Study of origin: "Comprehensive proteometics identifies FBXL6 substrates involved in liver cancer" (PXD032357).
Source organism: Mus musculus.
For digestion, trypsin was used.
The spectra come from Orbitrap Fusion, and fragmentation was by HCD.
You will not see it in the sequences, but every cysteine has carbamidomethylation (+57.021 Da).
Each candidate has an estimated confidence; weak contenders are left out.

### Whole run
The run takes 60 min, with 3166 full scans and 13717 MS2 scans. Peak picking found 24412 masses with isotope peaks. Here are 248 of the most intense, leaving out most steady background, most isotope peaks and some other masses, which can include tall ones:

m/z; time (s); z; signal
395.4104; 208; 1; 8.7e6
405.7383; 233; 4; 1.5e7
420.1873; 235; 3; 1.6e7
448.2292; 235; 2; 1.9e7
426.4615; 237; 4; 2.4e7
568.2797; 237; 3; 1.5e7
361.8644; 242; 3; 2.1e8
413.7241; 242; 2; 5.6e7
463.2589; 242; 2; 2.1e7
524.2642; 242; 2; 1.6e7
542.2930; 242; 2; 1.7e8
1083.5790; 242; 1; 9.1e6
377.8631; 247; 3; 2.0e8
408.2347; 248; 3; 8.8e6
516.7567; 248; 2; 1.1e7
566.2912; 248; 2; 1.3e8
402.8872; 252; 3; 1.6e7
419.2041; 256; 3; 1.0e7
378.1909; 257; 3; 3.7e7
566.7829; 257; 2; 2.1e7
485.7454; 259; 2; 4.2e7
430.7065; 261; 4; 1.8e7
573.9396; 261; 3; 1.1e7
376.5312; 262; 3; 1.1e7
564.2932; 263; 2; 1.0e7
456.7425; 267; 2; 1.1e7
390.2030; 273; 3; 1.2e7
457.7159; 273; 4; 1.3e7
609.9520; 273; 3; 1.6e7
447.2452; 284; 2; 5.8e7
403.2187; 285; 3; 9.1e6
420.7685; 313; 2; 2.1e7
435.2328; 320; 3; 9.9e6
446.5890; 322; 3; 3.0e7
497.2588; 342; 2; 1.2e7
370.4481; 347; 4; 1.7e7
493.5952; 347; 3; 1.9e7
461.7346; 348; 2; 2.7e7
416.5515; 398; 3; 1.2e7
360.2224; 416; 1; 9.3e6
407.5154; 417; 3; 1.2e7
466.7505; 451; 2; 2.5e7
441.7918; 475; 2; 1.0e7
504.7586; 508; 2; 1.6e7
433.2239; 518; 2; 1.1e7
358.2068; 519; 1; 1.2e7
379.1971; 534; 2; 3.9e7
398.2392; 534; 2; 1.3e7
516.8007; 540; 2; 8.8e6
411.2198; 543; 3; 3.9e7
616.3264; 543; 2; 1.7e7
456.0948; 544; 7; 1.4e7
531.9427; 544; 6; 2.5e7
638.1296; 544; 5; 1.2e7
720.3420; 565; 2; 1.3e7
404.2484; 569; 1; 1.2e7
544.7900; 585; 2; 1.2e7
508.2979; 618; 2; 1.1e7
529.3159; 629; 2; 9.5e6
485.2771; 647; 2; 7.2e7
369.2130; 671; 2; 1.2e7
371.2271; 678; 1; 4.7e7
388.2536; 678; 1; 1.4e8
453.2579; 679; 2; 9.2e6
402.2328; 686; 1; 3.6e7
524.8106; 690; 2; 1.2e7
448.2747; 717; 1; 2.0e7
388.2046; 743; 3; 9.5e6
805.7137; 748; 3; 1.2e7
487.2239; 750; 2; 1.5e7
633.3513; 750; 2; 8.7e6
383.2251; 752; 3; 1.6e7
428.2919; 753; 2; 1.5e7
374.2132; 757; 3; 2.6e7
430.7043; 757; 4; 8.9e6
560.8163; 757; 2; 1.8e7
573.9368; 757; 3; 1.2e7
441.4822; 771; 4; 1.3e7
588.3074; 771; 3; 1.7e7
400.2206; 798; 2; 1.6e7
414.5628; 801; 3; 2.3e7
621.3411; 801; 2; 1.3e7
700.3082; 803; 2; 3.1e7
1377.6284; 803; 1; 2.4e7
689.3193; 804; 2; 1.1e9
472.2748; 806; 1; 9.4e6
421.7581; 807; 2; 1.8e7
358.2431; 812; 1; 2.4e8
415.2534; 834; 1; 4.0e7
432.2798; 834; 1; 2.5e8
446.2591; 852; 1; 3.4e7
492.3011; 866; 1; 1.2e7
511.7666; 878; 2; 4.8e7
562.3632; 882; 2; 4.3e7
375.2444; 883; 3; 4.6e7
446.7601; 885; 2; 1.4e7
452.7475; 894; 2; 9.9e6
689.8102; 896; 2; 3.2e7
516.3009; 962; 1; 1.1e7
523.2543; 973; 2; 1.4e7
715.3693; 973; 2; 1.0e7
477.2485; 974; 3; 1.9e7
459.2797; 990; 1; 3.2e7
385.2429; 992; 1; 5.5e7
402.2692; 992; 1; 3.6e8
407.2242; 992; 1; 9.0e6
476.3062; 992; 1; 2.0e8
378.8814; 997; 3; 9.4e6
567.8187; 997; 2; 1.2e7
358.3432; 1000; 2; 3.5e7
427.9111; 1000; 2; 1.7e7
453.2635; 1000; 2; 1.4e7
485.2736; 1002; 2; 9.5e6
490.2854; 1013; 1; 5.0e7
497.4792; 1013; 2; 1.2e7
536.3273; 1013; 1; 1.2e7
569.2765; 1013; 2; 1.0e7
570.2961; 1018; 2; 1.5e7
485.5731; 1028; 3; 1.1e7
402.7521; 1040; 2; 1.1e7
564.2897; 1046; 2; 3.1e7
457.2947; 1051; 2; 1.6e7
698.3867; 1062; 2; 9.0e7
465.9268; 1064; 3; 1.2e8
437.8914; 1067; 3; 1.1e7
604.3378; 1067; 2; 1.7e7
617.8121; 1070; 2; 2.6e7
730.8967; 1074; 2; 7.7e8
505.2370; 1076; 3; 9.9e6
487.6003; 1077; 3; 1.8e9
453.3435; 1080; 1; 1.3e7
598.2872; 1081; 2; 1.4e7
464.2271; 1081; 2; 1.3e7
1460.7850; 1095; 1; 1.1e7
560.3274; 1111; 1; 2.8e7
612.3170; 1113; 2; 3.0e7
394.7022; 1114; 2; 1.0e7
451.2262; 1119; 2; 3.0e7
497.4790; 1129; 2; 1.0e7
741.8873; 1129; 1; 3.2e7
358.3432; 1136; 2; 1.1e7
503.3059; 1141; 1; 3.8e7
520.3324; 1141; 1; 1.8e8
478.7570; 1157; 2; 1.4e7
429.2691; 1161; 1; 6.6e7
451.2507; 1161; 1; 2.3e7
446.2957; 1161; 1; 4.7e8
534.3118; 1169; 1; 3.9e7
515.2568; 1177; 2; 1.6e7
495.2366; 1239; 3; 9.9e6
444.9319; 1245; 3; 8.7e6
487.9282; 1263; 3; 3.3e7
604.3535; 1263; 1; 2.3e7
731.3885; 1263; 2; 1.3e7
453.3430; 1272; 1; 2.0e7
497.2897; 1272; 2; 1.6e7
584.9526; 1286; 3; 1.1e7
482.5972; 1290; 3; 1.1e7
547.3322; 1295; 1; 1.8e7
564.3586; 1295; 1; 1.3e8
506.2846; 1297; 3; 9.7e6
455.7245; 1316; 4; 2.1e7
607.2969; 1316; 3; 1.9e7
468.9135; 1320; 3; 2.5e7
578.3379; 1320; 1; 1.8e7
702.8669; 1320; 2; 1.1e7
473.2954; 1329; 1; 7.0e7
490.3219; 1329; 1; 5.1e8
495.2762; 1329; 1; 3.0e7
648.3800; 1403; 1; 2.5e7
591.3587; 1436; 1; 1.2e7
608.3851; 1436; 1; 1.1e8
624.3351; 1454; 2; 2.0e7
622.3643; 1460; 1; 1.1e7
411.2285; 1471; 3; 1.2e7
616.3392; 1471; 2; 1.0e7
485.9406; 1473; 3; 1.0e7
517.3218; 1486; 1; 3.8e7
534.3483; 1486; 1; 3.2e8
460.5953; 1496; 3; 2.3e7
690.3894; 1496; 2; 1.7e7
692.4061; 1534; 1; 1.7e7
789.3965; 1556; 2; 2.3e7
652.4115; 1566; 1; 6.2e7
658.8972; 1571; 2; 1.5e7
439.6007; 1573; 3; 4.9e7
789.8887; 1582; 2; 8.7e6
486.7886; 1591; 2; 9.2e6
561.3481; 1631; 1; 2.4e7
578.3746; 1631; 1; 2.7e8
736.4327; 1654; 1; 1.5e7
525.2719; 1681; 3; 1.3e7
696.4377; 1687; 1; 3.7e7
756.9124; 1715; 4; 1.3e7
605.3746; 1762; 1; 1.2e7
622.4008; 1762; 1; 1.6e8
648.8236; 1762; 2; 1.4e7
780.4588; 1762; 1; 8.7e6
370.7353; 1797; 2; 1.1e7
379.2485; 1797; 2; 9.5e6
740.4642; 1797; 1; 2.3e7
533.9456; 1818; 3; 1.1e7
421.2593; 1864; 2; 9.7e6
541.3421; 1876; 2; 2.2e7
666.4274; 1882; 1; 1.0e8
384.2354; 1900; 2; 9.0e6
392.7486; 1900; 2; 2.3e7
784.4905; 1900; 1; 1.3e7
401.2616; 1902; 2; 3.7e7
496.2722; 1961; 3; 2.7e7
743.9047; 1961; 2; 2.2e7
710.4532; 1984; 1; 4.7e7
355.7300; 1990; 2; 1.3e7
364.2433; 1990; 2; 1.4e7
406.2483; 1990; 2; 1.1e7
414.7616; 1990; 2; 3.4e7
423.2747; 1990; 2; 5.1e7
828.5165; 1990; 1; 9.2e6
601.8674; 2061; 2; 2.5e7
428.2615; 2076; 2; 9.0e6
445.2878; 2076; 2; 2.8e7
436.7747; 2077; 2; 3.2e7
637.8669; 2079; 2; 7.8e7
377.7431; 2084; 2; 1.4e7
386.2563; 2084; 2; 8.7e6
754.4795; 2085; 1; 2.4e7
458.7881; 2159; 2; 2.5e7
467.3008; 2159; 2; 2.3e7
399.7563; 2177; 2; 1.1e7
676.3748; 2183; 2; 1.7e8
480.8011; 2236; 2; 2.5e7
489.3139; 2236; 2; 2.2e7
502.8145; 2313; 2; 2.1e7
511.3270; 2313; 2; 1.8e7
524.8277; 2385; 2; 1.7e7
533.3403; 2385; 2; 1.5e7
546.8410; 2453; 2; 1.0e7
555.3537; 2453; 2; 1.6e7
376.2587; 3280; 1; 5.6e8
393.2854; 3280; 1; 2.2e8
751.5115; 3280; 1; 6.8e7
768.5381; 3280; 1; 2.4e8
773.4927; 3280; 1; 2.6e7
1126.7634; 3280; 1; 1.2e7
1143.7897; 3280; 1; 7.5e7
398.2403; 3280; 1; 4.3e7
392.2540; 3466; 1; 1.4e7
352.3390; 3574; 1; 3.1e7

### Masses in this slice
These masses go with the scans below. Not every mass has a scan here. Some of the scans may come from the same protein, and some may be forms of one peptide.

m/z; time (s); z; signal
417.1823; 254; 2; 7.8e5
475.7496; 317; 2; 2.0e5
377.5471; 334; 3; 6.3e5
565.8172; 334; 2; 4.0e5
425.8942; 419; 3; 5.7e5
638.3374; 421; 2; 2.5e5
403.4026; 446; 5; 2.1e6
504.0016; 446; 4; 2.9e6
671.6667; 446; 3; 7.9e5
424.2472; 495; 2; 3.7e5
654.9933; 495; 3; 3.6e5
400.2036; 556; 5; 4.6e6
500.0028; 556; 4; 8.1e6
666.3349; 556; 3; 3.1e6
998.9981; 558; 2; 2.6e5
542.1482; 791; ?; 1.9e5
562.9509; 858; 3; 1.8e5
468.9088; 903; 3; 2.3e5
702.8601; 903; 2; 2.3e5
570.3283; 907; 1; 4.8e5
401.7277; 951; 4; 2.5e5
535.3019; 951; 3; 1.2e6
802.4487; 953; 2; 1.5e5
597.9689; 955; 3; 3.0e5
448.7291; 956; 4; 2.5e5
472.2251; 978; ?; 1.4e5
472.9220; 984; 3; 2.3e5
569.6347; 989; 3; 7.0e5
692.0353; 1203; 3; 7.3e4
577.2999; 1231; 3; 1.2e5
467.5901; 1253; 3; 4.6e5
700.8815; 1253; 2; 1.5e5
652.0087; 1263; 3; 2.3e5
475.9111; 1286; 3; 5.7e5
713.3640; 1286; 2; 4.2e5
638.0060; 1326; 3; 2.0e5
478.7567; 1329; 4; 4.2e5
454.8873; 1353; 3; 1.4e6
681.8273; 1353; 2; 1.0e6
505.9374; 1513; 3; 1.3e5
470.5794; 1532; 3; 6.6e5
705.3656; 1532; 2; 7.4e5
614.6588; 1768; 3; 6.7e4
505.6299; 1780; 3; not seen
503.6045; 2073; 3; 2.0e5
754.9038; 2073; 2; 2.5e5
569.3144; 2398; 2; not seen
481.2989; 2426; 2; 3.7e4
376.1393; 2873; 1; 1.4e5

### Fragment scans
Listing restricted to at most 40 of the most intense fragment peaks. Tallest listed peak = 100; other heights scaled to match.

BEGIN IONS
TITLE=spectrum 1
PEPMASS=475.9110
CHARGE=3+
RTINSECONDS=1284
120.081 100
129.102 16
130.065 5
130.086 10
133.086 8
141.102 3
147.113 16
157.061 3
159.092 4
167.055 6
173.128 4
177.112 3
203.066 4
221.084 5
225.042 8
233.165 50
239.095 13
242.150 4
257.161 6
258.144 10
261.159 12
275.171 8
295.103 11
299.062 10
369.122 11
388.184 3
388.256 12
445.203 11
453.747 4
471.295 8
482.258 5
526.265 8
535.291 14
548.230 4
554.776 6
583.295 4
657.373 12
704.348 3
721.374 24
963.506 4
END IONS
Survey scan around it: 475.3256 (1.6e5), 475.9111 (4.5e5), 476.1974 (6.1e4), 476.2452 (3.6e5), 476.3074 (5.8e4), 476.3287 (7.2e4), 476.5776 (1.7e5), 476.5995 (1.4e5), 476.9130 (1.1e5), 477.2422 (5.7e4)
Putative peptide: FLSDK[GG]WM[Oxidation]LQK
Estimated confidence: 99%
From: Cystathionine beta-synthase (Cbs, Q91WT9)
Ion assignments: 120.081: imm. F | 233.165: a2 | 721.374: y5 | 129.102: y1-H2O | 147.113: y1 | 535.291: y4 | 388.256: y3 | 657.373: y5-CH4SO | 261.159: b2 | 445.203: b4-H2O | 130.086: y1-NH3 | 258.144: y2-NH3 | 275.171: y2 | 471.295: y4-CH4SO | 257.161: y2-H2O | 482.258: y6++ | 159.092: imm. W | 583.295: y8++ | 963.506: y6 | 242.150: LQ internal | 203.066: SD internal | 704.348: y5-NH3

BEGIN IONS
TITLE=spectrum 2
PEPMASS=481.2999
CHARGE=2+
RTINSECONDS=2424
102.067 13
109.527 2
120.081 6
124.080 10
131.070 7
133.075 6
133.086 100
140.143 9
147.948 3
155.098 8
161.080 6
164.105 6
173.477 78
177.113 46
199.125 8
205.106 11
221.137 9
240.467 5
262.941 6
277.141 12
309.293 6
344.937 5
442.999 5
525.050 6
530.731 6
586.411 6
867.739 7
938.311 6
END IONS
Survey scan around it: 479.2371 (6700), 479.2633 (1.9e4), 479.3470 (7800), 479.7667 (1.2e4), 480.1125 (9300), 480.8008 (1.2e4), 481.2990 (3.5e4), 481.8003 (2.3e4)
Putative peptide: unidentified

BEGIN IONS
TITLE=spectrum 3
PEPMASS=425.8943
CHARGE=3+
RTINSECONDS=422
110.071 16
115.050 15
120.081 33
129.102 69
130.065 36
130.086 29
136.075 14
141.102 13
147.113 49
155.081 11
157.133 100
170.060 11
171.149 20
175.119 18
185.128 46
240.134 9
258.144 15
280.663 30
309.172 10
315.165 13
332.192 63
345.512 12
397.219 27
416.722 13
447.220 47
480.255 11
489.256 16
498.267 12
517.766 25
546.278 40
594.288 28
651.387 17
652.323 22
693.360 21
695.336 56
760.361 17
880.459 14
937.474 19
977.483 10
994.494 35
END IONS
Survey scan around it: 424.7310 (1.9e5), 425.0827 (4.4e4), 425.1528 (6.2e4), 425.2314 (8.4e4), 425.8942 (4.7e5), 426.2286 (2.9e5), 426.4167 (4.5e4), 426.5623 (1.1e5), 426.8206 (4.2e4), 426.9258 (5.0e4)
Putative peptide: LAPGK[GG]TFDGQK
Estimated confidence: 99%
From: Long-chain fatty acid transport protein 5 (Slc27a5, Q4LDG0)
Ion assignments: 157.133: a2 | 129.102: y1-H2O | 332.192: y3 | 695.336: y6 | 147.113: y1 | 447.220: y4 | 185.128: b2 | 546.278: y9++ | 994.494: y8 | 120.081: imm. F | 130.086: y1-NH3 | 594.288: y5 | 397.219: PGK[GG] internal | 937.474: y7 | 760.361: PGK[GG]TFD internal | 258.144: y2-NH3 | 315.165: y3-NH3 | 498.267: PGK[GG]T internal | 155.081: PG internal

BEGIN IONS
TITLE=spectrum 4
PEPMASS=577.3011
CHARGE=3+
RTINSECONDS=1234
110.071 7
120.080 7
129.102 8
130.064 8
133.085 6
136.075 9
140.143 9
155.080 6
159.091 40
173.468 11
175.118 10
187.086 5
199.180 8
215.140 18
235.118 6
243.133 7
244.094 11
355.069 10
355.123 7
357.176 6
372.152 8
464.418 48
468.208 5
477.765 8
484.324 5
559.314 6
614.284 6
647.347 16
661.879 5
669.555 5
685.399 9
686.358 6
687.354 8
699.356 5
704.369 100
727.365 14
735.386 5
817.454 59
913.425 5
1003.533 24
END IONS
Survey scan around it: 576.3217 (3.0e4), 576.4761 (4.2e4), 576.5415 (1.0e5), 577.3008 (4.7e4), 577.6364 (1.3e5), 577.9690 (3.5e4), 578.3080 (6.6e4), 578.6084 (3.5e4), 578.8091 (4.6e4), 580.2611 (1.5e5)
Putative peptide: LEQDQLWIGTK[GG]ER
Estimated confidence: 99%
From: Ubiquitin domain-containing protein UBFD1 (Ubfd1, Q78JW9)
Ion assignments: 704.369: y5 | 817.454: y6 | 159.091: imm. W | 1003.533: y7 | 215.140: a2 | 647.347: y4 | 727.365: b6 | 244.094: QD internal | 175.118: y1 | 687.354: y5-NH3 | 372.152: QDQ internal | 243.133: b2 | 686.358: y5-H2O | 614.284: b5 | 357.176: DQL internal | 468.208: b4-H2O | 735.386: y11-H2O++

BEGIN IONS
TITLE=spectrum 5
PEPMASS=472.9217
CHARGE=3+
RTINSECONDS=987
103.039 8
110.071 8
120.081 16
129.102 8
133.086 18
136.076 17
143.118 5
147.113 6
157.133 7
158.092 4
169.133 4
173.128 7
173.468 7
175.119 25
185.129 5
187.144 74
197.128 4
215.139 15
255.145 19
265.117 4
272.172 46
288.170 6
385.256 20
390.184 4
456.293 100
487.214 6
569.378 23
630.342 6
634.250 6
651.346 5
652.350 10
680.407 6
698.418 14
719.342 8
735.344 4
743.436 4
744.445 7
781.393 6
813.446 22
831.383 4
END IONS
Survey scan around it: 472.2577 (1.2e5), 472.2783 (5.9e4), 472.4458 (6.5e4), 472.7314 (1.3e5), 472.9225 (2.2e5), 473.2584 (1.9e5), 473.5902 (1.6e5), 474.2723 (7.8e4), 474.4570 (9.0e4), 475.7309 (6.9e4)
Putative peptide: TIM[Oxidation]K[GG]DEIAIPR
Estimated confidence: 99%
From: Solute carrier family 22 (organic cation transporter), member 26 (Slc22a26, Q91WJ2)
Ion assignments: 456.293: y4 | 187.144: a2 | 272.172: y2 | 175.119: y1 | 569.378: y5 | 813.446: y7 | 385.256: y3 | 255.145: y2-NH3 | 215.139: b2 | 698.418: y6 | 719.342: b5 | 157.133: IA-CO internal | 634.250: M[Oxidation]K[GG]DE internal | 487.214: K[GG]DE internal | 680.407: y6-H2O | 185.129: IA internal | 197.128: b2-H2O | 158.092: y1-NH3

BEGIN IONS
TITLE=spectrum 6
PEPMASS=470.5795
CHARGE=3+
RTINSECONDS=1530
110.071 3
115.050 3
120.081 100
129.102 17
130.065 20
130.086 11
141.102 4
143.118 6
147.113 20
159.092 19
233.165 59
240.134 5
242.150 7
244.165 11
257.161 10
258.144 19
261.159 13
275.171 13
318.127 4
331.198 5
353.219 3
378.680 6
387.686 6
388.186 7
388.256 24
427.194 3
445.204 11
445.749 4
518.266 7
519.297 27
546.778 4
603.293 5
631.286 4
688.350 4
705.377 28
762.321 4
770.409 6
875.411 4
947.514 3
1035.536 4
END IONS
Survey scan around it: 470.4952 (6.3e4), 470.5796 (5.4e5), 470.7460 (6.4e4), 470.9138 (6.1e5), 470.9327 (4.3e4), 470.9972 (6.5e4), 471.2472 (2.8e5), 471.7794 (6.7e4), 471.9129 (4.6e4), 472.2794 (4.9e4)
Relative to scan 1, the neutral mass is about 15.99 Da lighter. The peaks in common include scan 1's b2, y1, y2 and y3. Shifted by that mass: that scan's y4 to 519.297, y5 to 705.377, y6 to 947.514.
Putative peptide: FLSDK[GG]WMLQK
Estimated confidence: 99%
From: Cystathionine beta-synthase (Cbs, Q91WT9)
Ion assignments: 120.081: imm. F | 233.165: a2 | 705.377: y5 | 519.297: y4 | 388.256: y3 | 147.113: y1 | 258.144: y2-NH3 | 159.092: imm. W | 129.102: y1-H2O | 261.159: b2 | 275.171: y2 | 130.086: y1-NH3 | 445.204: b4-H2O | 257.161: y2-H2O | 242.150: LQ internal | 631.286: SDK[GG]W internal | 318.127: WM internal | 688.350: y5-NH3 | 947.514: y6

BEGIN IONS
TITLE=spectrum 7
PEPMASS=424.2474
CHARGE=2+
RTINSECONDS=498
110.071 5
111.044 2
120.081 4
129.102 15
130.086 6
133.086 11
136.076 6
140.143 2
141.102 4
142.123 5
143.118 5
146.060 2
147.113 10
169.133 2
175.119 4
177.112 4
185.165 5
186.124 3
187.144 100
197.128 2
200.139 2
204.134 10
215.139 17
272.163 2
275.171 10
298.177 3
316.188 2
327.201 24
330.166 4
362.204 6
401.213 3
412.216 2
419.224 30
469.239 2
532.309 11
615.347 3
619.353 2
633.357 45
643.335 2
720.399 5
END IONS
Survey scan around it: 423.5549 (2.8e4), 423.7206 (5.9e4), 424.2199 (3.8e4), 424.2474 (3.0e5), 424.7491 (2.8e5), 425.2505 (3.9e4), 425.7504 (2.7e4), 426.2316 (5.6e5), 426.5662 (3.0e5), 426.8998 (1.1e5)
Putative peptide: TITIGSAGK
Estimated confidence: 75%
Lower-ranked matches: TLTIGSAGK (25%)
From: Kynurenine--oxoglutarate transaminase 3 (Kyat3, Q71RI9) (or a close relative)
Ion assignments for the first candidate: 187.144: a2 | 633.357: y7 | 419.224: y5 | 215.139: b2 | 129.102: y1-H2O | 532.309: y6 | 204.134: y2 | 275.171: y3 | 147.113: y1 | 362.204: y4 | 130.086: y1-NH3 | 615.347: y7-H2O | 401.213: y5-H2O | 186.124: y2-H2O | 298.177: b3-H2O | 316.188: b3 | 197.128: b2-H2O

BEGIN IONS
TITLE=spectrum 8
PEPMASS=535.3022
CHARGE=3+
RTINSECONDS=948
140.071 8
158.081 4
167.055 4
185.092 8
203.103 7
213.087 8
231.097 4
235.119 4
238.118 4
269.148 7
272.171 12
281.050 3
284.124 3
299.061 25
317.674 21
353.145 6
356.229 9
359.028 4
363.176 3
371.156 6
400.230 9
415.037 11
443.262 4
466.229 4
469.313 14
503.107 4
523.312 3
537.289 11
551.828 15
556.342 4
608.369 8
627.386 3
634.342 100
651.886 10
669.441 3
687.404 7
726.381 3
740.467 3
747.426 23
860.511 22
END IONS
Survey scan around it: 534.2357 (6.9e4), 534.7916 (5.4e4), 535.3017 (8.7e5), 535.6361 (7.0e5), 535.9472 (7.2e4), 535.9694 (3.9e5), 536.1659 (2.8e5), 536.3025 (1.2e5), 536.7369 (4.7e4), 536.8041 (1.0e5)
Putative peptide: ETASLK[GG]LLPHQPR
Estimated confidence: 99%
From: Na(+)/H(+) exchange regulatory cofactor NHE-RF3 (Pdzk1, Q9JIL4)
Ion assignments: 634.342: y5 | 747.426: y6 | 860.511: y7 | 317.674: y5++ | 551.828: y8++ | 469.313: LK[GG]L internal | 272.171: y2 | 537.289: y4 | 651.886: y10++ | 400.230: y3 | 356.229: LK[GG] internal | 213.087: b2-H2O | 608.369: y9++ | 687.404: y11++ | 203.103: a2 | 269.148: y4++ | 371.156: b4-H2O | 556.342: SLK[GG]L internal | 443.262: SLK[GG] internal | 231.097: b2 | 235.119: PH internal | 284.124: b3-H2O | 726.381: b6-H2O | 363.176: PHQ internal

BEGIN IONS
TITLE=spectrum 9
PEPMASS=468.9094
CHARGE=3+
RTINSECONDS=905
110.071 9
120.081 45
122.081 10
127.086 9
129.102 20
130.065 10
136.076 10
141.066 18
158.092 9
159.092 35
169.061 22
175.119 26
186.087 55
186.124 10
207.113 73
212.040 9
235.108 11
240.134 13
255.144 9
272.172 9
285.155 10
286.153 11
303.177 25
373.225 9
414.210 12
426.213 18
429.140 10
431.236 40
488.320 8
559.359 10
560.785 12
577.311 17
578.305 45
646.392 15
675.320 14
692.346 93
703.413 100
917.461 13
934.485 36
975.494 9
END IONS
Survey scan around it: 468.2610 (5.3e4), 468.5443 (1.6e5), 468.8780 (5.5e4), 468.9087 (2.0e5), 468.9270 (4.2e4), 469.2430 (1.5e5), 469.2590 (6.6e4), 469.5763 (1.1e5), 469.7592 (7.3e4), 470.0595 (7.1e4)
Putative peptide: ANVWK[GG]NFQQR
Estimated confidence: 99%
From: Long-chain fatty acid transport protein 5 (Slc27a5, Q4LDG0)
Ion assignments: 692.346: y5 | 186.087: b2 | 120.081: imm. F | 578.305: y4 | 431.236: y3 | 934.485: y6 | 159.092: imm. W | 175.119: y1 | 303.177: y2 | 169.061: b2-NH3 | 675.320: y5-NH3 | 917.461: y6-NH3 | 560.785: y7++ | 414.210: b6++ | 286.153: y2-NH3 | 285.155: b3 | 158.092: a2

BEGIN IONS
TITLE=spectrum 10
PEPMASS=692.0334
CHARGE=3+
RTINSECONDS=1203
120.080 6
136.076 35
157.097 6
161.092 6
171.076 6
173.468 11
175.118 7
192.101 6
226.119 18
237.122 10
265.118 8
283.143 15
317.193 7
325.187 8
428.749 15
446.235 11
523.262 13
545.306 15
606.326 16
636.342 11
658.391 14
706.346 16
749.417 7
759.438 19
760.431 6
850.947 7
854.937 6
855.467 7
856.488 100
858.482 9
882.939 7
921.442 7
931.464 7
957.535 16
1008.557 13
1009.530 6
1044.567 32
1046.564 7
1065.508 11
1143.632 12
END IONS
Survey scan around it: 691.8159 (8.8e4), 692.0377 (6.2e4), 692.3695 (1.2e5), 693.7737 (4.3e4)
Putative peptide: YTQK[GG]APQVSTPTLVEAAR
Estimated confidence: 99%
From: Albumin (Alb, P07724)
Ion assignments: 856.488: y8 | 136.076: imm. Y | 1044.567: y10 | 759.438: y7 | 226.119: PQ internal | 706.346: b5 | 957.535: y9 | 428.749: y8++ | 545.306: y5 | 658.391: y6 | 1143.632: y11 | 636.342: y12++ | 446.235: y4 | 237.122: a2 | 265.118: b2 | 325.187: PQV internal | 175.118: y1 | 317.193: y3 | 931.464: b7

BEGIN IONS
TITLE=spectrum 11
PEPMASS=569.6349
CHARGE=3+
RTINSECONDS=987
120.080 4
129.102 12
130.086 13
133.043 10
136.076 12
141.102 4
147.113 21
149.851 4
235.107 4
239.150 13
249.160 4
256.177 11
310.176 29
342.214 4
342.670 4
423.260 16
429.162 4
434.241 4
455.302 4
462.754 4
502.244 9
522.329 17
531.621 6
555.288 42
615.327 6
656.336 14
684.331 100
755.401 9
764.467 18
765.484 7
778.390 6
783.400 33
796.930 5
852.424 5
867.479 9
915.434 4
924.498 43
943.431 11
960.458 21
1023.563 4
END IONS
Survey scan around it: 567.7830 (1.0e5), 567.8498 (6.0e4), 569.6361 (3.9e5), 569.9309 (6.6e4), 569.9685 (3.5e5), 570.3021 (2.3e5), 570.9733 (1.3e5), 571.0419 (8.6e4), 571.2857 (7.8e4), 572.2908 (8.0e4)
Putative peptide: VRPSDEVCK[GG]VLYK
Estimated confidence: 99%
From: Cystathionine beta-synthase (Cbs, Q91WT9)
Ion assignments: 684.331: b6 | 924.498: y6 | 555.288: b5 | 783.400: b7 | 310.176: y2 | 147.113: y1 | 764.467: y5 | 522.329: y4 | 423.260: y3 | 656.336: a6 | 239.150: b2-NH3 | 130.086: y1-NH3 | 136.076: imm. Y | 129.102: y1-H2O | 943.431: b8 | 256.177: b2 | 133.043: imm. C(cam) | 755.401: a7 | 502.244: VCK[GG] internal | 615.327: CK[GG]VL internal | 1023.563: y7 | 342.670: b6++ | 120.080: b2-NH3++ | 915.434: a8 | 429.162: PSDE internal | 342.214: K[GG]V internal | 462.754: y6++ | 455.302: K[GG]VL internal

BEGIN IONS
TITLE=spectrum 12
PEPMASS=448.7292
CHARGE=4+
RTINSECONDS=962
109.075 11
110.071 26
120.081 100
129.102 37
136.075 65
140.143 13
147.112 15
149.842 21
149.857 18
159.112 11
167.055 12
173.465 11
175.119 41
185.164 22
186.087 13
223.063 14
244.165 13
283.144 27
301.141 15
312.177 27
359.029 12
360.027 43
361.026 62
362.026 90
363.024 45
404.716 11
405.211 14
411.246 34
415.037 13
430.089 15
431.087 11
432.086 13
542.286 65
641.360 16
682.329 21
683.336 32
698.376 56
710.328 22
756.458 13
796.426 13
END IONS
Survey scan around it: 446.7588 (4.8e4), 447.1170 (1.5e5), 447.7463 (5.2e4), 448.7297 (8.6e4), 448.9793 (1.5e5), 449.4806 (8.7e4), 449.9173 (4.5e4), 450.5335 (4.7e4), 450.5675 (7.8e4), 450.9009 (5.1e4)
Putative peptide: FYK[GG]ENLGQGVMVHR
Estimated confidence: 99%
From: Epoxide hydrolase 1 (Ephx1, Q9D379)
Ion assignments: 120.081: imm. F | 136.075: imm. Y | 542.286: y4 | 698.376: y6 | 175.119: y1 | 411.246: y3 | 312.177: y2 | 283.144: a2 | 110.071: imm. H | 641.360: y5 | 405.211: y7-NH3++ | 186.087: GQ internal

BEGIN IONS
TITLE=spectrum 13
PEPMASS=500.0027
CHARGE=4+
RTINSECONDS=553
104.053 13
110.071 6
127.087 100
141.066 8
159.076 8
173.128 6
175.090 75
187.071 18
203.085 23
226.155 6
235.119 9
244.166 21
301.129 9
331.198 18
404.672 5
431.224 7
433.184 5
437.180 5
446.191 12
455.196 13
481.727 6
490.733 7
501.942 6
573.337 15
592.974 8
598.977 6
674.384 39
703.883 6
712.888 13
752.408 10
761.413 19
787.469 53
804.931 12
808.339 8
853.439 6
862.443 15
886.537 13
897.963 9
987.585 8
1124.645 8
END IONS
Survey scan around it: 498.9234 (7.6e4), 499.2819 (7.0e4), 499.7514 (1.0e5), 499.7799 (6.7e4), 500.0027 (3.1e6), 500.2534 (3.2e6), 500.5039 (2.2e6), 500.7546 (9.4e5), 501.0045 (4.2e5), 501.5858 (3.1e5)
Putative peptide: AMADSPHYHTVLTK[GG]SPK
Estimated confidence: 99%
From: Cystathionine beta-synthase (Cbs, Q91WT9)
Ion assignments: 175.090: a2 | 787.469: y6 | 674.384: y5 | 203.085: b2 | 244.166: y2 | 761.413: y12++ | 331.198: y3 | 187.071: AD internal | 862.443: y14++ | 573.337: y4 | 712.888: y11++ | 104.053: imm. M | 886.537: y7 | 804.931: y13++ | 752.408: y12-H2O++ | 897.963: y15++ | 235.119: PH internal | 301.129: HY internal | 987.585: y8 | 159.076: AD-CO internal | 1124.645: y9 | 431.224: TK[GG]S internal | 226.155: y2-H2O | 598.977: y15+++ | 853.439: y14-H2O++ | 703.883: y11-H2O++ | 110.071: imm. H | 437.180: b8++

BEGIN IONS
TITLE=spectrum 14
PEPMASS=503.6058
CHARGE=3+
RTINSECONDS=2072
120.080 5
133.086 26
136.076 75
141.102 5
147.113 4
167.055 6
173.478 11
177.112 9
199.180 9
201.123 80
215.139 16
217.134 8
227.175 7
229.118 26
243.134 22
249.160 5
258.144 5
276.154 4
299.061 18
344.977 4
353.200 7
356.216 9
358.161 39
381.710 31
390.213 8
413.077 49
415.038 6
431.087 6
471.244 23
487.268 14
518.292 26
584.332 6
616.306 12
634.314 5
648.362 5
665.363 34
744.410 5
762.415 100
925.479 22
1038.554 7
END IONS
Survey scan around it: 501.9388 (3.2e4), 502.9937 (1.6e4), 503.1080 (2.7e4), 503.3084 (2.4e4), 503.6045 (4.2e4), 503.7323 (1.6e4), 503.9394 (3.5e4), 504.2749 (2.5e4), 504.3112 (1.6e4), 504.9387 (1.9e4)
Putative peptide: DLELLYPFK[GG]EK
Estimated confidence: 99%
From: Epoxide hydrolase 1 (Ephx1, Q9D379)
Ion assignments: 762.415: y5 | 201.123: a2 | 136.076: imm. Y | 358.161: b3 | 665.363: y4 | 381.710: y5++ | 518.292: y3 | 229.118: b2 | 471.244: b4 | 243.134: LE internal | 925.479: y6 | 215.139: LE-CO internal | 487.268: PFK[GG] internal | 616.306: PFK[GG]E internal | 199.180: LL-CO internal | 356.216: LEL internal | 390.213: FK[GG] internal | 1038.554: y7 | 227.175: LL internal | 584.332: b5 | 258.144: y2-H2O | 120.080: imm. F | 744.410: y5-H2O | 147.113: y1 | 276.154: y2

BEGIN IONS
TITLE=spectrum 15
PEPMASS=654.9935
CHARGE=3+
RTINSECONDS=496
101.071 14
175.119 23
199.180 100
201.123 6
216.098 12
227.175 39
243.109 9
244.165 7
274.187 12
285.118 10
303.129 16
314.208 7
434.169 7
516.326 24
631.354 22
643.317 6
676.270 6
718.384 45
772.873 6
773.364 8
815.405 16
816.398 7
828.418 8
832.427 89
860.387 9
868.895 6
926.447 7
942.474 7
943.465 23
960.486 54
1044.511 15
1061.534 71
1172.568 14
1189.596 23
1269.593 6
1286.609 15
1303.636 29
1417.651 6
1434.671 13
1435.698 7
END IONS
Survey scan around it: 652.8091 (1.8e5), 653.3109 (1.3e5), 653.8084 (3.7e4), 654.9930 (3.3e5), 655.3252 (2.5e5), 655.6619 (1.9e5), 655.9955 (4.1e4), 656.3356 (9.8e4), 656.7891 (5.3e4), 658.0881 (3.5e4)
Putative peptide: ILSSQMNQTQNSDK[GG]VR
Estimated confidence: 99%
From: Guanylate-binding protein 7 (Gbp7, Q91Z40)
Ion assignments: 199.180: a2 | 832.427: y6 | 1061.534: y8 | 960.486: y7 | 718.384: y5 | 227.175: b2 | 1303.636: y10 | 516.326: y3 | 1189.596: y9 | 943.465: y7-NH3 | 175.119: y1 | 631.354: y4 | 303.129: SSQ internal | 815.405: y6-NH3 | 1286.609: y10-NH3 | 1044.511: y8-NH3 | 1172.568: y9-NH3 | 101.071: imm. Q | 1434.671: y11 | 274.187: y2 | 216.098: SQ internal | 285.118: SSQ-H2O internal | 860.387: y14-NH3++ | 243.109: NQ internal | 773.364: y12-NH3++ | 434.169: SSQM internal | 942.474: y7-H2O | 314.208: b3 | 772.873: y12-H2O++ | 868.895: y14++ | 201.123: LS internal | 1417.651: y11-NH3 | 643.317: b6-NH3

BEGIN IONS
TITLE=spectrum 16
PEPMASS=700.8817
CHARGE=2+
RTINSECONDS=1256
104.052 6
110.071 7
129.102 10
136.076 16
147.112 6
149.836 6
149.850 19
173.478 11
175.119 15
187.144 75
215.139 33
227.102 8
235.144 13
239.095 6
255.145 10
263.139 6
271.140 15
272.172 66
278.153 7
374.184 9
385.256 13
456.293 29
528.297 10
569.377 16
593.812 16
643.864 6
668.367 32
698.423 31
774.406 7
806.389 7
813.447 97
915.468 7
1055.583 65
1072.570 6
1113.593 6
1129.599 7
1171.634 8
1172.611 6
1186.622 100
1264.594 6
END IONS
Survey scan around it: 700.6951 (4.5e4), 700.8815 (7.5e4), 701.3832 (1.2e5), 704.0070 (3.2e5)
Compared with scan 5, the neutral mass is about 15.99 Da lighter. The peaks in common include that scan's b2, y1, y2, y3, y4, y5, y6 and y7.
Putative peptide: TIMK[GG]DEIAIPR
Estimated confidence: 99%
From: Solute carrier family 22 (organic cation transporter), member 26 (Slc22a26, Q91WJ2)
Ion assignments: 1186.622: y9 | 813.447: y7 | 187.144: a2 | 272.172: y2 | 1055.583: y8 | 215.139: b2 | 698.423: y6 | 456.293: y4 | 593.812: y9++ | 569.377: y5 | 175.119: y1 | 385.256: y3 | 255.145: y2-NH3 | 528.297: y8++ | 374.184: MK[GG] internal | 1129.599: b9 | 104.052: imm. M

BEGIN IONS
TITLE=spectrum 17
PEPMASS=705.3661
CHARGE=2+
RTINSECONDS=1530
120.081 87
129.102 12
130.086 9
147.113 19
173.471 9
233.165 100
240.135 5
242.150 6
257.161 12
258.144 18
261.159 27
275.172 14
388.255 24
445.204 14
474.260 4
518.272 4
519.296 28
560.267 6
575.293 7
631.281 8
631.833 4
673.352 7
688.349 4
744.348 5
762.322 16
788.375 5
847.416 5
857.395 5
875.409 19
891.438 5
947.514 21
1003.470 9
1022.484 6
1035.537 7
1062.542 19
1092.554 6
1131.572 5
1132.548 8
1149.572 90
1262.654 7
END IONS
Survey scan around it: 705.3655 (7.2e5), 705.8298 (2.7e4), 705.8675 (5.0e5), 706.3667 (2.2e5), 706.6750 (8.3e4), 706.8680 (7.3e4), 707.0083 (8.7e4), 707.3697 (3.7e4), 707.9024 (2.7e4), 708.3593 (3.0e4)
Same neutral mass as scan 6, in a different charge state and at about the same time. The peaks in common include that scan's b2, y1, y2, y3, y4 and y6.
Putative peptide: FLSDK[GG]WMLQK
Estimated confidence: 99%
From: Cystathionine beta-synthase (Cbs, Q91WT9)
Ion assignments: 233.165: a2 | 1149.572: y8 | 120.081: imm. F | 519.296: y4 | 261.159: b2 | 388.255: y3 | 947.514: y6 | 147.113: y1 | 1062.542: y7 | 258.144: y2-NH3 | 275.172: y2 | 445.204: b4-H2O | 257.161: y2-H2O | 129.102: y1-H2O | 130.086: y1-NH3 | 1132.548: y8-NH3 | 631.281: SDK[GG]W internal | 1262.654: y9 | 673.352: K[GG]WML internal | 575.293: y8++ | 242.150: LQ internal | 1022.484: b7 | 560.267: K[GG]WM internal | 1131.572: y8-H2O | 891.438: b6 | 474.260: y6++ | 631.833: y9++ | 688.349: y5-NH3

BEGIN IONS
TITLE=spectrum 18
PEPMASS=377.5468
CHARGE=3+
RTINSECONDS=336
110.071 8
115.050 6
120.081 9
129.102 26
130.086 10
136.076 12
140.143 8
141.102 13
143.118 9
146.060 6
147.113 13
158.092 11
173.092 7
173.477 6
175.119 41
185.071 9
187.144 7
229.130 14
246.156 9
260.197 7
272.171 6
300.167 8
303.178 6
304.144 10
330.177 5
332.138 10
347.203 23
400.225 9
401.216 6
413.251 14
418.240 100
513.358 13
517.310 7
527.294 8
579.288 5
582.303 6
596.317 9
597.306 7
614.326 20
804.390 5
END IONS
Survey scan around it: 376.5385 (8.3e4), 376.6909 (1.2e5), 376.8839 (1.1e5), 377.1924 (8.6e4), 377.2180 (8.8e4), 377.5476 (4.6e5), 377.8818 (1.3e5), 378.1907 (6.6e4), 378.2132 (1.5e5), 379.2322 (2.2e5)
Putative peptide: K[GG]GLNSVATAR
Estimated confidence: 99%
From: Epoxide hydrolase 1 (Ephx1, Q9D379)
Ion assignments: 418.240: y4 | 175.119: y1 | 347.203: y3 | 614.326: b5 | 413.251: b3 | 229.130: y2-NH3 | 158.092: y1-NH3 | 246.156: y2 | 596.317: b5-H2O | 527.294: b4 | 300.167: b2 | 517.310: y5 | 173.092: AT internal | 401.216: y4-NH3 | 272.171: a2 | 330.177: y3-NH3

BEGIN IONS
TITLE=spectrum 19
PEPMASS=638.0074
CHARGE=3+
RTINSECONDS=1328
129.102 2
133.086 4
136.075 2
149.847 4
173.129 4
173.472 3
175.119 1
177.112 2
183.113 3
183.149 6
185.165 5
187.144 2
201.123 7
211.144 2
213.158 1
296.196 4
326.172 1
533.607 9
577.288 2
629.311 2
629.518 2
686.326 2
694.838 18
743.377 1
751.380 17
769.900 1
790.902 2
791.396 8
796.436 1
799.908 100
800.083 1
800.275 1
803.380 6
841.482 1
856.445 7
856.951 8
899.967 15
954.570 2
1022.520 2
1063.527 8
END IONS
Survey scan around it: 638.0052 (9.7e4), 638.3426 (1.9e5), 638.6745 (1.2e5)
Putative peptide: ISIPLDSNLRPEK[GG]CR
Estimated confidence: 99%
From: Solute carrier family 22 (organic cation transporter), member 26 (Slc22a26, Q91WJ2)
Ion assignments: 799.908: y12++ | 694.838: y10++ | 751.380: y11++ | 899.967: y14++ | 533.607: y12+++ | 856.951: y13++ isotope | 791.396: y12-NH3++ | 201.123: b2 | 856.445: y13++ | 183.149: IP-CO internal | 803.380: y5 | 173.129: a2 | 296.196: b3-H2O | 183.113: b2-H2O | 577.288: y3 | 686.326: y10-NH3++ | 211.144: IP internal | 790.902: y12-H2O++ | 326.172: PLD internal | 175.119: y1

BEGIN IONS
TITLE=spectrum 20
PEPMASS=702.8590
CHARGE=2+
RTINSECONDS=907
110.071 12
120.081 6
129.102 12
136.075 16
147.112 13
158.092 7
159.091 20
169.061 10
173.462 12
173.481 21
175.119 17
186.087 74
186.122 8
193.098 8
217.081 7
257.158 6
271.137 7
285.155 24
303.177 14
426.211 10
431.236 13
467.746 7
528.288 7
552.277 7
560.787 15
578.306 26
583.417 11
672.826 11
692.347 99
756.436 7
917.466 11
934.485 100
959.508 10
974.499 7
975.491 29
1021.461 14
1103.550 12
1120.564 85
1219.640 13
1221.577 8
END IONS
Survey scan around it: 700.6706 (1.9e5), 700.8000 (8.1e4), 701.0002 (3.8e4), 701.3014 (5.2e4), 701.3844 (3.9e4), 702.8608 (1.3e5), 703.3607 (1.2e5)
Same neutral mass as scan 9, at another charge and at about the same time. Shared peaks include that scan's b3, y1, y2, y3, y4, y5, y6 and y7++.
Putative peptide: ANVWK[GG]NFQQR
Estimated confidence: 99%
From: Long-chain fatty acid transport protein 5 (Slc27a5, Q4LDG0)
Ion assignments: 934.485: y6 | 692.347: y5 | 1120.564: y7 | 186.087: b2 | 578.306: y4 | 285.155: b3 | 159.091: imm. W | 175.119: y1 | 560.787: y7++ | 303.177: y2 | 431.236: y3 | 1219.640: y8 | 917.466: y6-NH3 | 169.061: b2-NH3 | 552.277: y7-NH3++ | 467.746: y6++ | 158.092: a2 | 120.081: imm. F | 257.158: a3

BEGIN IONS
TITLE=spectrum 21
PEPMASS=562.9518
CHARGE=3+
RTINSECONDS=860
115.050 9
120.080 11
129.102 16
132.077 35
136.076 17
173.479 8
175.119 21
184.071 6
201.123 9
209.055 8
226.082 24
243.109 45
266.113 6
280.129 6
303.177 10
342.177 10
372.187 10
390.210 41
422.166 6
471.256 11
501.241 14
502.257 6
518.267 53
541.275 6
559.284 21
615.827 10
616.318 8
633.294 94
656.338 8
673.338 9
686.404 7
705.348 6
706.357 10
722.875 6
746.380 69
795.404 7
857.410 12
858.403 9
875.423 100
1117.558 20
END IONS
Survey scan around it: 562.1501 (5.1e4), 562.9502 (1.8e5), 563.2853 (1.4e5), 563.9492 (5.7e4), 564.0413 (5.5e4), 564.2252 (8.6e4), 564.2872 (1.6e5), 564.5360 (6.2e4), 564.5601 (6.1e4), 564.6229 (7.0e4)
Putative peptide: NQVDLK[GG]ELDQSQR
Estimated confidence: 99%
From: Na(+)/H(+) exchange regulatory cofactor NHE-RF3 (Pdzk1, Q9JIL4)
Ion assignments: 875.423: y7 | 633.294: y5 | 746.380: y6 | 518.267: y4 | 243.109: b2 | 390.210: y3 | 226.082: b2-NH3 | 559.284: y8++ | 175.119: y1 | 1117.558: y8 | 501.241: y4-NH3 | 857.410: y7-H2O | 471.256: DLK[GG] internal | 372.187: K[GG]E internal | 615.827: y9++ | 303.177: y2 | 342.177: b3 | 673.338: y10++ | 858.403: y7-NH3 | 795.404: b6-NH3 | 722.875: y11++

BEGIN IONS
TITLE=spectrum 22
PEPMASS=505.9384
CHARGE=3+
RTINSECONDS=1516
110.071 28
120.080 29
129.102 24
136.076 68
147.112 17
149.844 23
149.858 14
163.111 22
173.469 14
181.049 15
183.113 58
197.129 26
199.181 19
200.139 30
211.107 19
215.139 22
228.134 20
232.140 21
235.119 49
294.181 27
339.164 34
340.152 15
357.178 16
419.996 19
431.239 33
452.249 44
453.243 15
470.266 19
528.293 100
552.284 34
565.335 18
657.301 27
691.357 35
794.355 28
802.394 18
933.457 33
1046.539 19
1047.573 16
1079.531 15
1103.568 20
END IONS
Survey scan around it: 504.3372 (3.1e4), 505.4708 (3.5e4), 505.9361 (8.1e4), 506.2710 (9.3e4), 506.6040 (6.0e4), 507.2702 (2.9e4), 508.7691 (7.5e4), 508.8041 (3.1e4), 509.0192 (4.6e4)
Putative peptide: QVEILNQYPHFK
Estimated confidence: 99%
From: Epoxide hydrolase 1 (Ephx1, Q9D379)
Ion assignments: 528.293: y4 | 136.076: imm. Y | 235.119: PH internal | 452.249: b4-H2O | 691.357: y5 | 339.164: b3-H2O | 933.457: y7 | 431.239: y3 | 200.139: a2 | 120.080: imm. F | 110.071: imm. H | 294.181: y2 | 129.102: y1-H2O | 228.134: b2 | 1046.539: y8 | 470.266: b4 | 211.107: b2-NH3 | 802.394: y6-NH3 | 565.335: b5-H2O | 147.112: y1 | 357.178: b3 | 340.152: b3-NH3

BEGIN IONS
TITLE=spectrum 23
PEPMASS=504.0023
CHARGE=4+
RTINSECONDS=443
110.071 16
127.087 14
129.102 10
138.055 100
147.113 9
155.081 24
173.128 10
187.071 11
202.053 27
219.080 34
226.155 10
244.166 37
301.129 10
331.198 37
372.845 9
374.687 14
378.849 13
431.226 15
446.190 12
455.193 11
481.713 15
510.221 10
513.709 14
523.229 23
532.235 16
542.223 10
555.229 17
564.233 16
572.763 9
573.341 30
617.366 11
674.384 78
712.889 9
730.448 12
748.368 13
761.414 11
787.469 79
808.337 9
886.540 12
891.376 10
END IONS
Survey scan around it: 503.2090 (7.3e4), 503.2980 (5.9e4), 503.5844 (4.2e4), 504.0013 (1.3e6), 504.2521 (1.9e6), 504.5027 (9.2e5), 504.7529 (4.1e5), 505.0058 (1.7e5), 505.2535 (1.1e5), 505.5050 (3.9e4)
Compared with scan 13, the neutral mass is about 16.00 Da heavier. Shared peaks include that scan's y2, y3, y4, y5, y6, y7, y11++ and y12++. Shifted by that mass: that scan's b2 to 219.080.
Putative peptide: AM[Oxidation]ADSPHYHTVLTK[GG]SPK
Estimated confidence: 99%
From: Cystathionine beta-synthase (Cbs, Q91WT9)
Ion assignments: 787.469: y6 | 674.384: y5 | 331.198: y3 | 244.166: y2 | 219.080: b2 | 573.341: y4 | 155.081: b2-CH4SO | 555.229: b10-H2O++ | 564.233: b10++ | 110.071: imm. H | 431.226: TK[GG]S internal | 513.709: b9++ | 886.540: y7 | 761.414: y12++ | 187.071: AD internal | 129.102: y1-H2O | 226.155: y2-H2O | 301.129: HY internal | 712.889: y11++ | 147.113: y1

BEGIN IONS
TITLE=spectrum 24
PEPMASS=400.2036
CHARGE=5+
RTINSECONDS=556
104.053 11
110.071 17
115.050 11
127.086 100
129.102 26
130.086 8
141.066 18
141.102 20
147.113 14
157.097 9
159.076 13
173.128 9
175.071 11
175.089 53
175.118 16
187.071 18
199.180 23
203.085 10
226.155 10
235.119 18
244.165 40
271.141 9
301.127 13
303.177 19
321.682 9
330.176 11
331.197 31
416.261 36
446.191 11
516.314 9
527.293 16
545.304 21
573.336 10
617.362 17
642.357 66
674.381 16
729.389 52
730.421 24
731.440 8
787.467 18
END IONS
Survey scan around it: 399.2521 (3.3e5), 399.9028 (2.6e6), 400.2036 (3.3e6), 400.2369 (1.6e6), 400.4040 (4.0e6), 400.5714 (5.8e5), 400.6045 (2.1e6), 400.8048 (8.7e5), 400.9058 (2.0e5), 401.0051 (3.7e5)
The same neutral mass as scan 13, at another charge and at about the same time. Recurring here: that scan's b2, y2, y3, y4, y5 and y6.
Putative peptide: AMADSPHYHTVLTK[GG]SPK
Estimated confidence: 90%
From: Cystathionine beta-synthase (Cbs, Q91WT9)
Ion assignments: 175.089: a2 | 244.165: y2 | 331.197: y3 | 129.102: y1-H2O | 787.467: y6 | 110.071: imm. H | 674.381: y5 | 147.113: y1 | 104.053: imm. M | 203.085: b2 | 226.155: y2-H2O | 573.336: y4 | 157.097: y3-H2O++ | 130.086: y1-NH3

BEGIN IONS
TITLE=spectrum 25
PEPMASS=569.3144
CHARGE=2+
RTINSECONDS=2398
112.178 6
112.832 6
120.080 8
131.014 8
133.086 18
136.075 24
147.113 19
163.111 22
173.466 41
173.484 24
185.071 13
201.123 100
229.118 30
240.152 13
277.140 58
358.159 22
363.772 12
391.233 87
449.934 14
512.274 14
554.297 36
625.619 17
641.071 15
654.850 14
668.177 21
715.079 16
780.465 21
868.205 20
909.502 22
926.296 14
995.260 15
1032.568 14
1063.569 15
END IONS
Compared with scan 14, the neutral mass is about 371.18 Da lighter. Shared peaks include that scan's b2, b3 and y1. Shifted by that mass: that scan's y5 to 391.233 (y3 here), y6 to 554.297 (y4 here).
Putative peptide: DLELLYPFK
Estimated confidence: 98%
From: Epoxide hydrolase 1 (Ephx1, Q9D379)
Ion assignments: 201.123: a2 | 391.233: y3 | 554.297: y4 | 229.118: b2 | 136.075: imm. Y | 358.159: b3 | 909.502: y7 | 780.465: y6 | 147.113: y1 | 120.080: imm. F

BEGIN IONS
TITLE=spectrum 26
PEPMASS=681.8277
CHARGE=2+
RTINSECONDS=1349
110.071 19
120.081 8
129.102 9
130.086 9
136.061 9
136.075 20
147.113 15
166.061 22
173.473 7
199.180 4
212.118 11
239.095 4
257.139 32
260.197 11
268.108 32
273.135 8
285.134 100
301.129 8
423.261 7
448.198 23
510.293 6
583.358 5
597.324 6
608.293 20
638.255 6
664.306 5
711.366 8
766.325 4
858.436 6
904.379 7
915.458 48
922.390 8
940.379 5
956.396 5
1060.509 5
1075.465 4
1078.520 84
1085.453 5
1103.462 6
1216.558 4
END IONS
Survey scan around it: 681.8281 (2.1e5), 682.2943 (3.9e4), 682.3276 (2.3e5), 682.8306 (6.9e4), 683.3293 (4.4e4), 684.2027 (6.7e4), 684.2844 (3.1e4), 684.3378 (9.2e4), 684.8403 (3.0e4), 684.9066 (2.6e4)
Putative peptide: FHYGFNSSYLK
Estimated confidence: 99%
From: Epoxide hydrolase 1 (Ephx1, Q9D379)
Ion assignments: 285.134: b2 | 1078.520: y9 | 915.458: y8 | 257.139: a2 | 448.198: b3 | 136.075: imm. Y | 608.293: y10++ | 110.071: imm. H | 147.113: y1 | 260.197: y2 | 129.102: y1-H2O | 130.086: y1-NH3 | 273.135: HY-CO internal | 922.390: b8-H2O | 120.081: imm. F | 301.129: HY internal | 711.366: y6 | 423.261: y3 | 858.436: y7 | 510.293: y4 | 1103.462: b9 | 597.324: y5 | 1085.453: b9-H2O | 1060.509: y9-H2O | 1075.465: a9 | 766.325: b6

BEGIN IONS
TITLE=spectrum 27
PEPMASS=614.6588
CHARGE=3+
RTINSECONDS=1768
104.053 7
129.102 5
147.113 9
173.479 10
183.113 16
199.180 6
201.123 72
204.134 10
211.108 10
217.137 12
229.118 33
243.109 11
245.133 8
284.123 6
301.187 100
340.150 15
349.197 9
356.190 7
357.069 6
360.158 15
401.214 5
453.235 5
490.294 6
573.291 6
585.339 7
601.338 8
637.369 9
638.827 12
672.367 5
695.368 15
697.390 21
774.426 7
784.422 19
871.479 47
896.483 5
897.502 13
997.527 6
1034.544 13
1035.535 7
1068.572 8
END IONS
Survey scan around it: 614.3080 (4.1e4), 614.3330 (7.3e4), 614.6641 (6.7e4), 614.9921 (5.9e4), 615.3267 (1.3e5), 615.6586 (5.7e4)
Putative peptide: [Gln->pyro-Glu]-QVEILNQYPHFK[GG]TK
Estimated confidence: 99%
From: Epoxide hydrolase 1 (Ephx1, Q9D379)
Ion assignments: 871.479: y6 | 183.113: a2 | 695.368: y10++ | 340.150: b3 | 1034.544: y7 | 638.827: y9++ | 211.108: b2 | 637.369: y4 | 147.113: y1 | 774.426: y5 | 356.190: LNQ internal | 490.294: y3 | 573.291: y8-NH3++ | 129.102: y1-H2O | 453.235: b4

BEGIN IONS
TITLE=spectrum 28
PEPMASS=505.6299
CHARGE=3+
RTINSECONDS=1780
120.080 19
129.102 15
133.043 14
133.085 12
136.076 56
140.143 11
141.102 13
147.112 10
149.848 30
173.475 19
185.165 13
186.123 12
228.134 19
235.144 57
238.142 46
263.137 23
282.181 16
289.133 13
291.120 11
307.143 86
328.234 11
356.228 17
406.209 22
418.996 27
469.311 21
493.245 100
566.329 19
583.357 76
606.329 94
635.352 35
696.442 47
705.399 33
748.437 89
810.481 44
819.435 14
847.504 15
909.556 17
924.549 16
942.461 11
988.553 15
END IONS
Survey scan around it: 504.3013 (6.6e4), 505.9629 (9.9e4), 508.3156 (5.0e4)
Putative peptide: K[GG]LININVLSVCK
Estimated confidence: 99%
From: Very-long-chain 3-oxoacyl-CoA reductase (Hsd17b12, O70503)
Ion assignments: 493.245: y4 | 606.329: y5 | 307.143: y2 | 583.357: b4 | 696.442: b5 | 810.481: b6 | 705.399: y6 | 406.209: y3 | 469.311: b3 | 566.329: b4-NH3 | 228.134: IN internal | 356.228: b2 | 909.556: b7 | 129.102: y1-H2O | 133.043: imm. C(cam) | 819.435: y7 | 289.133: y2-H2O | 328.234: a2 | 147.112: y1

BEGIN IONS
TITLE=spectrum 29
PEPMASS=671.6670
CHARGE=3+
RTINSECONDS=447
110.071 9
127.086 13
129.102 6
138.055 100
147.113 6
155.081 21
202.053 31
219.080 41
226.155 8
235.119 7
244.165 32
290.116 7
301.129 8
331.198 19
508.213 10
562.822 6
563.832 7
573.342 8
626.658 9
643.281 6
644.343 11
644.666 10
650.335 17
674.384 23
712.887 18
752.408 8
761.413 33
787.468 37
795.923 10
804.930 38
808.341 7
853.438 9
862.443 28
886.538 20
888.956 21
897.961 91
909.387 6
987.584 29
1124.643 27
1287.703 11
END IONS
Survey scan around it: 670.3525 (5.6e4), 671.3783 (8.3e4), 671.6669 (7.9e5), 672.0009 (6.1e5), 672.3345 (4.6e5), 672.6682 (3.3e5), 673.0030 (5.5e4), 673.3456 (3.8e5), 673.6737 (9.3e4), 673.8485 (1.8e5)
The same neutral mass as scan 23, in a different charge state and at about the same time. Recurring here: that scan's y2, y3, y4, y5, y6, y7, y11++ and y12++.
Putative peptide: AM[Oxidation]ADSPHYHTVLTK[GG]SPK
Estimated confidence: 99%
From: Cystathionine beta-synthase (Cbs, Q91WT9)
Ion assignments: 897.961: y15++ | 219.080: b2 | 804.930: y13++ | 787.468: y6 | 761.413: y12++ | 244.165: y2 | 987.584: y8 | 862.443: y14++ | 1124.643: y9 | 674.384: y5 | 155.081: b2-CH4SO | 888.956: y15-H2O++ | 886.538: y7 | 331.198: y3 | 712.887: y11++ | 650.335: precursor-CH4SO+++ | 1287.703: y10 | 795.923: y13-H2O++ | 853.438: y14-H2O++ | 110.071: imm. H | 752.408: y12-H2O++ | 573.342: y4 | 226.155: y2-H2O | 301.129: HY internal | 235.119: PH internal | 290.116: b3 | 562.822: y9++ | 129.102: y1-H2O | 147.113: y1

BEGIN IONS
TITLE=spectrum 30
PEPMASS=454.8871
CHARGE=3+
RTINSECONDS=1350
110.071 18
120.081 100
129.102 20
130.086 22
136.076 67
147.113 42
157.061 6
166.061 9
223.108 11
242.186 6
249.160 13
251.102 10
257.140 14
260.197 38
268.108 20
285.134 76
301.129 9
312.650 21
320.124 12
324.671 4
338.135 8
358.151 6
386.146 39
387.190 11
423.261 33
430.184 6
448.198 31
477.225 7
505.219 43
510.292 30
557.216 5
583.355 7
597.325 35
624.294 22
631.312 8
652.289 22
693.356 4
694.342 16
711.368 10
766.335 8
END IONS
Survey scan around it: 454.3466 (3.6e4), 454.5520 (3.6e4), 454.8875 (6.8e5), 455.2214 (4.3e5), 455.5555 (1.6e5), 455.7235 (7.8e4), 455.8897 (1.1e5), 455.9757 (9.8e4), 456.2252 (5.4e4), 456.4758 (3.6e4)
Same neutral mass as scan 26, in a different charge state and at about the same time. Shared peaks include scan 26's b3, b6, y1, y2, y3, y4, y5 and y6.
Putative peptide: FHYGFNSSYLK
Estimated confidence: 99%
From: Epoxide hydrolase 1 (Ephx1, Q9D379)
Ion assignments: 120.081: imm. F | 285.134: b2 | 136.076: imm. Y | 505.219: b4 | 147.113: y1 | 260.197: y2 | 597.325: y5 | 423.261: y3 | 448.198: b3 | 510.292: y4 | 130.086: y1-NH3 | 652.289: b5 | 624.294: a5 | 129.102: y1-H2O | 110.071: imm. H | 694.342: y6-NH3 | 257.140: a2 | 320.124: SSY-H2O internal | 223.108: SY-CO internal | 711.368: y6 | 251.102: SY internal | 301.129: HY internal | 338.135: SSY internal | 766.335: b6 | 477.225: a4 | 358.151: HYG internal | 430.184: b3-H2O | 242.186: y2-H2O | 693.356: y6-H2O

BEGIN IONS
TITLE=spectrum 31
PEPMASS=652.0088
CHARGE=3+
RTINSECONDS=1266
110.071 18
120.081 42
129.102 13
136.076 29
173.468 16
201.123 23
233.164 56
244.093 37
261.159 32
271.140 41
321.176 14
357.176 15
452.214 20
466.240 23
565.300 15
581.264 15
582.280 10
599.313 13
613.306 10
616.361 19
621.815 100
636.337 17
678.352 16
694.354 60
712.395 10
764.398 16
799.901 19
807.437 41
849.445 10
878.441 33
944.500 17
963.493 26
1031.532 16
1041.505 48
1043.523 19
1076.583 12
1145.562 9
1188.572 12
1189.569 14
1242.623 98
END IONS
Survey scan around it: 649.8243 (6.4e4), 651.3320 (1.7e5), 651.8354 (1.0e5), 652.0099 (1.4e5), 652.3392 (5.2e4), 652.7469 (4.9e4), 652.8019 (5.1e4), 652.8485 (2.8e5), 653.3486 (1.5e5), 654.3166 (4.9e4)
Putative peptide: LK[GG]NEIPNSHILDQYR
Estimated confidence: 99%
From: Cystathionine beta-synthase (Cbs, Q91WT9)
Ion assignments: 621.815: y10++ | 1242.623: y10 | 694.354: y5 | 807.437: y6 | 244.093: NE internal | 136.076: imm. Y | 466.240: y3 | 799.901: y13++ | 110.071: imm. H | 944.500: y7 | 1031.532: y8 | 678.352: y11++ | 581.264: y4 | 357.176: NEI internal | 565.300: b9-H2O++ | 599.313: b4 | 582.280: b4-NH3 | 613.306: y10-NH3++ | 712.395: b5 | 1145.562: y9

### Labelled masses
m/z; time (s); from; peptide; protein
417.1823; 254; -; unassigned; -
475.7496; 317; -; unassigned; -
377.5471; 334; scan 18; K[GG]GLNSVATAR; Ephx1
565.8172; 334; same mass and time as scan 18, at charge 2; K[GG]GLNSVATAR; Ephx1
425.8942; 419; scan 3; LAPGK[GG]TFDGQK; Slc27a5
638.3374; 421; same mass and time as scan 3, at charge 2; LAPGK[GG]TFDGQK; Slc27a5
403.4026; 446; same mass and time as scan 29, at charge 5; AM[Oxidation]ADSPHYHTVLTK[GG]SPK; Cbs
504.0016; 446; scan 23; AM[Oxidation]ADSPHYHTVLTK[GG]SPK; Cbs
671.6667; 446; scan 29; AM[Oxidation]ADSPHYHTVLTK[GG]SPK; Cbs
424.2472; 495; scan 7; TITIGSAGK (I or L uncertain); Kyat3 (or a close relative)
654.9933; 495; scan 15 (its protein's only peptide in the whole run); ILSSQMNQTQNSDK[GG]VR; Gbp7 (rests on one peptide)
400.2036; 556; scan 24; AMADSPHYHTVLTK[GG]SPK; Cbs
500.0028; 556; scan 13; AMADSPHYHTVLTK[GG]SPK; Cbs
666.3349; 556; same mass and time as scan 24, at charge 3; AMADSPHYHTVLTK[GG]SPK; Cbs
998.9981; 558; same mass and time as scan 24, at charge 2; AMADSPHYHTVLTK[GG]SPK; Cbs
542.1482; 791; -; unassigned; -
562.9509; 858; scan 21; NQVDLK[GG]ELDQSQR; Pdzk1
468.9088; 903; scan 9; ANVWK[GG]NFQQR; Slc27a5
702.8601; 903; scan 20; ANVWK[GG]NFQQR; Slc27a5
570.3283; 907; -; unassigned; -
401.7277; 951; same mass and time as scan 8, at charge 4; ETASLK[GG]LLPHQPR; Pdzk1
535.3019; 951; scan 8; ETASLK[GG]LLPHQPR; Pdzk1
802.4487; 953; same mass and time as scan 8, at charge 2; ETASLK[GG]LLPHQPR; Pdzk1
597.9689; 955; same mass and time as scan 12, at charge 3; FYK[GG]ENLGQGVMVHR; Ephx1
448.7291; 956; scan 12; FYK[GG]ENLGQGVMVHR; Ephx1
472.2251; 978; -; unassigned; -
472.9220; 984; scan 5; TIM[Oxidation]K[GG]DEIAIPR; Slc22a26
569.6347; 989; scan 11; VRPSDEVCK[GG]VLYK; Cbs
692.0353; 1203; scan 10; YTQK[GG]APQVSTPTLVEAAR; Alb
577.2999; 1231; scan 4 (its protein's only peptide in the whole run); LEQDQLWIGTK[GG]ER; Ubfd1 (rests on one peptide)
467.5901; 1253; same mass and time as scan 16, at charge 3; TIMK[GG]DEIAIPR; Slc22a26
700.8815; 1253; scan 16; TIMK[GG]DEIAIPR; Slc22a26
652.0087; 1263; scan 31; LK[GG]NEIPNSHILDQYR; Cbs
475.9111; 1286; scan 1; FLSDK[GG]WM[Oxidation]LQK; Cbs
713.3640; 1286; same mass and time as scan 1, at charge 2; FLSDK[GG]WM[Oxidation]LQK; Cbs
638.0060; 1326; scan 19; ISIPLDSNLRPEK[GG]CR; Slc22a26
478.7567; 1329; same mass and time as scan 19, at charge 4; ISIPLDSNLRPEK[GG]CR; Slc22a26
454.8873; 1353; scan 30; FHYGFNSSYLK; Ephx1
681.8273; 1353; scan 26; FHYGFNSSYLK; Ephx1
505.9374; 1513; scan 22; QVEILNQYPHFK; Ephx1
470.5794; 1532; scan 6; FLSDK[GG]WMLQK; Cbs
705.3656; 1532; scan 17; FLSDK[GG]WMLQK; Cbs
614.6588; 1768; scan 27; [Gln->pyro-Glu]-QVEILNQYPHFK[GG]TK; Ephx1
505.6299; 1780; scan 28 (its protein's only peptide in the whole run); K[GG]LININVLSVCK; Hsd17b12 (rests on one peptide)
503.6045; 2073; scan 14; DLELLYPFK[GG]EK; Ephx1
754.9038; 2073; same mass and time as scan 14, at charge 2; DLELLYPFK[GG]EK; Ephx1
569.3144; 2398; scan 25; DLELLYPFK; Ephx1
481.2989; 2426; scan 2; unassigned; -
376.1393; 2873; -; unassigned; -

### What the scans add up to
- Scans 1, 6, 11, 13, 17, 23, 24, 29 and 31: 4 peptides of Cystathionine beta-synthase (Cbs, Q91WT9). These scans cover residues 56-72, 207-221, 382-391 and 469-481 of its 561 residues.
- Scans 3, 9 and 20: 2 peptides of Long-chain fatty acid transport protein 5 (Slc27a5, Q4LDG0). These scans cover residues 412-421 and 600-610 of its 689 residues.
- Scans 5, 16 and 19: 2 peptides of Solute carrier family 22 (organic cation transporter), member 26 (Slc22a26, Q91WJ2). These scans cover residues 75-89 and 322-332 of its 552 residues.
- Scans 8 and 21: 2 peptides of Na(+)/H(+) exchange regulatory cofactor NHE-RF3 (Pdzk1, Q9JIL4). These scans cover residues 98-110 and 230-242 of its 519 residues.
- Scans 12, 14, 18, 22, 25, 26, 27 and 30: 7 peptides of Epoxide hydrolase 1 (Ephx1, Q9D379). These scans cover residues 81-91, 106-119, 197-206, 278-288 and 373-386 of its 455 residues.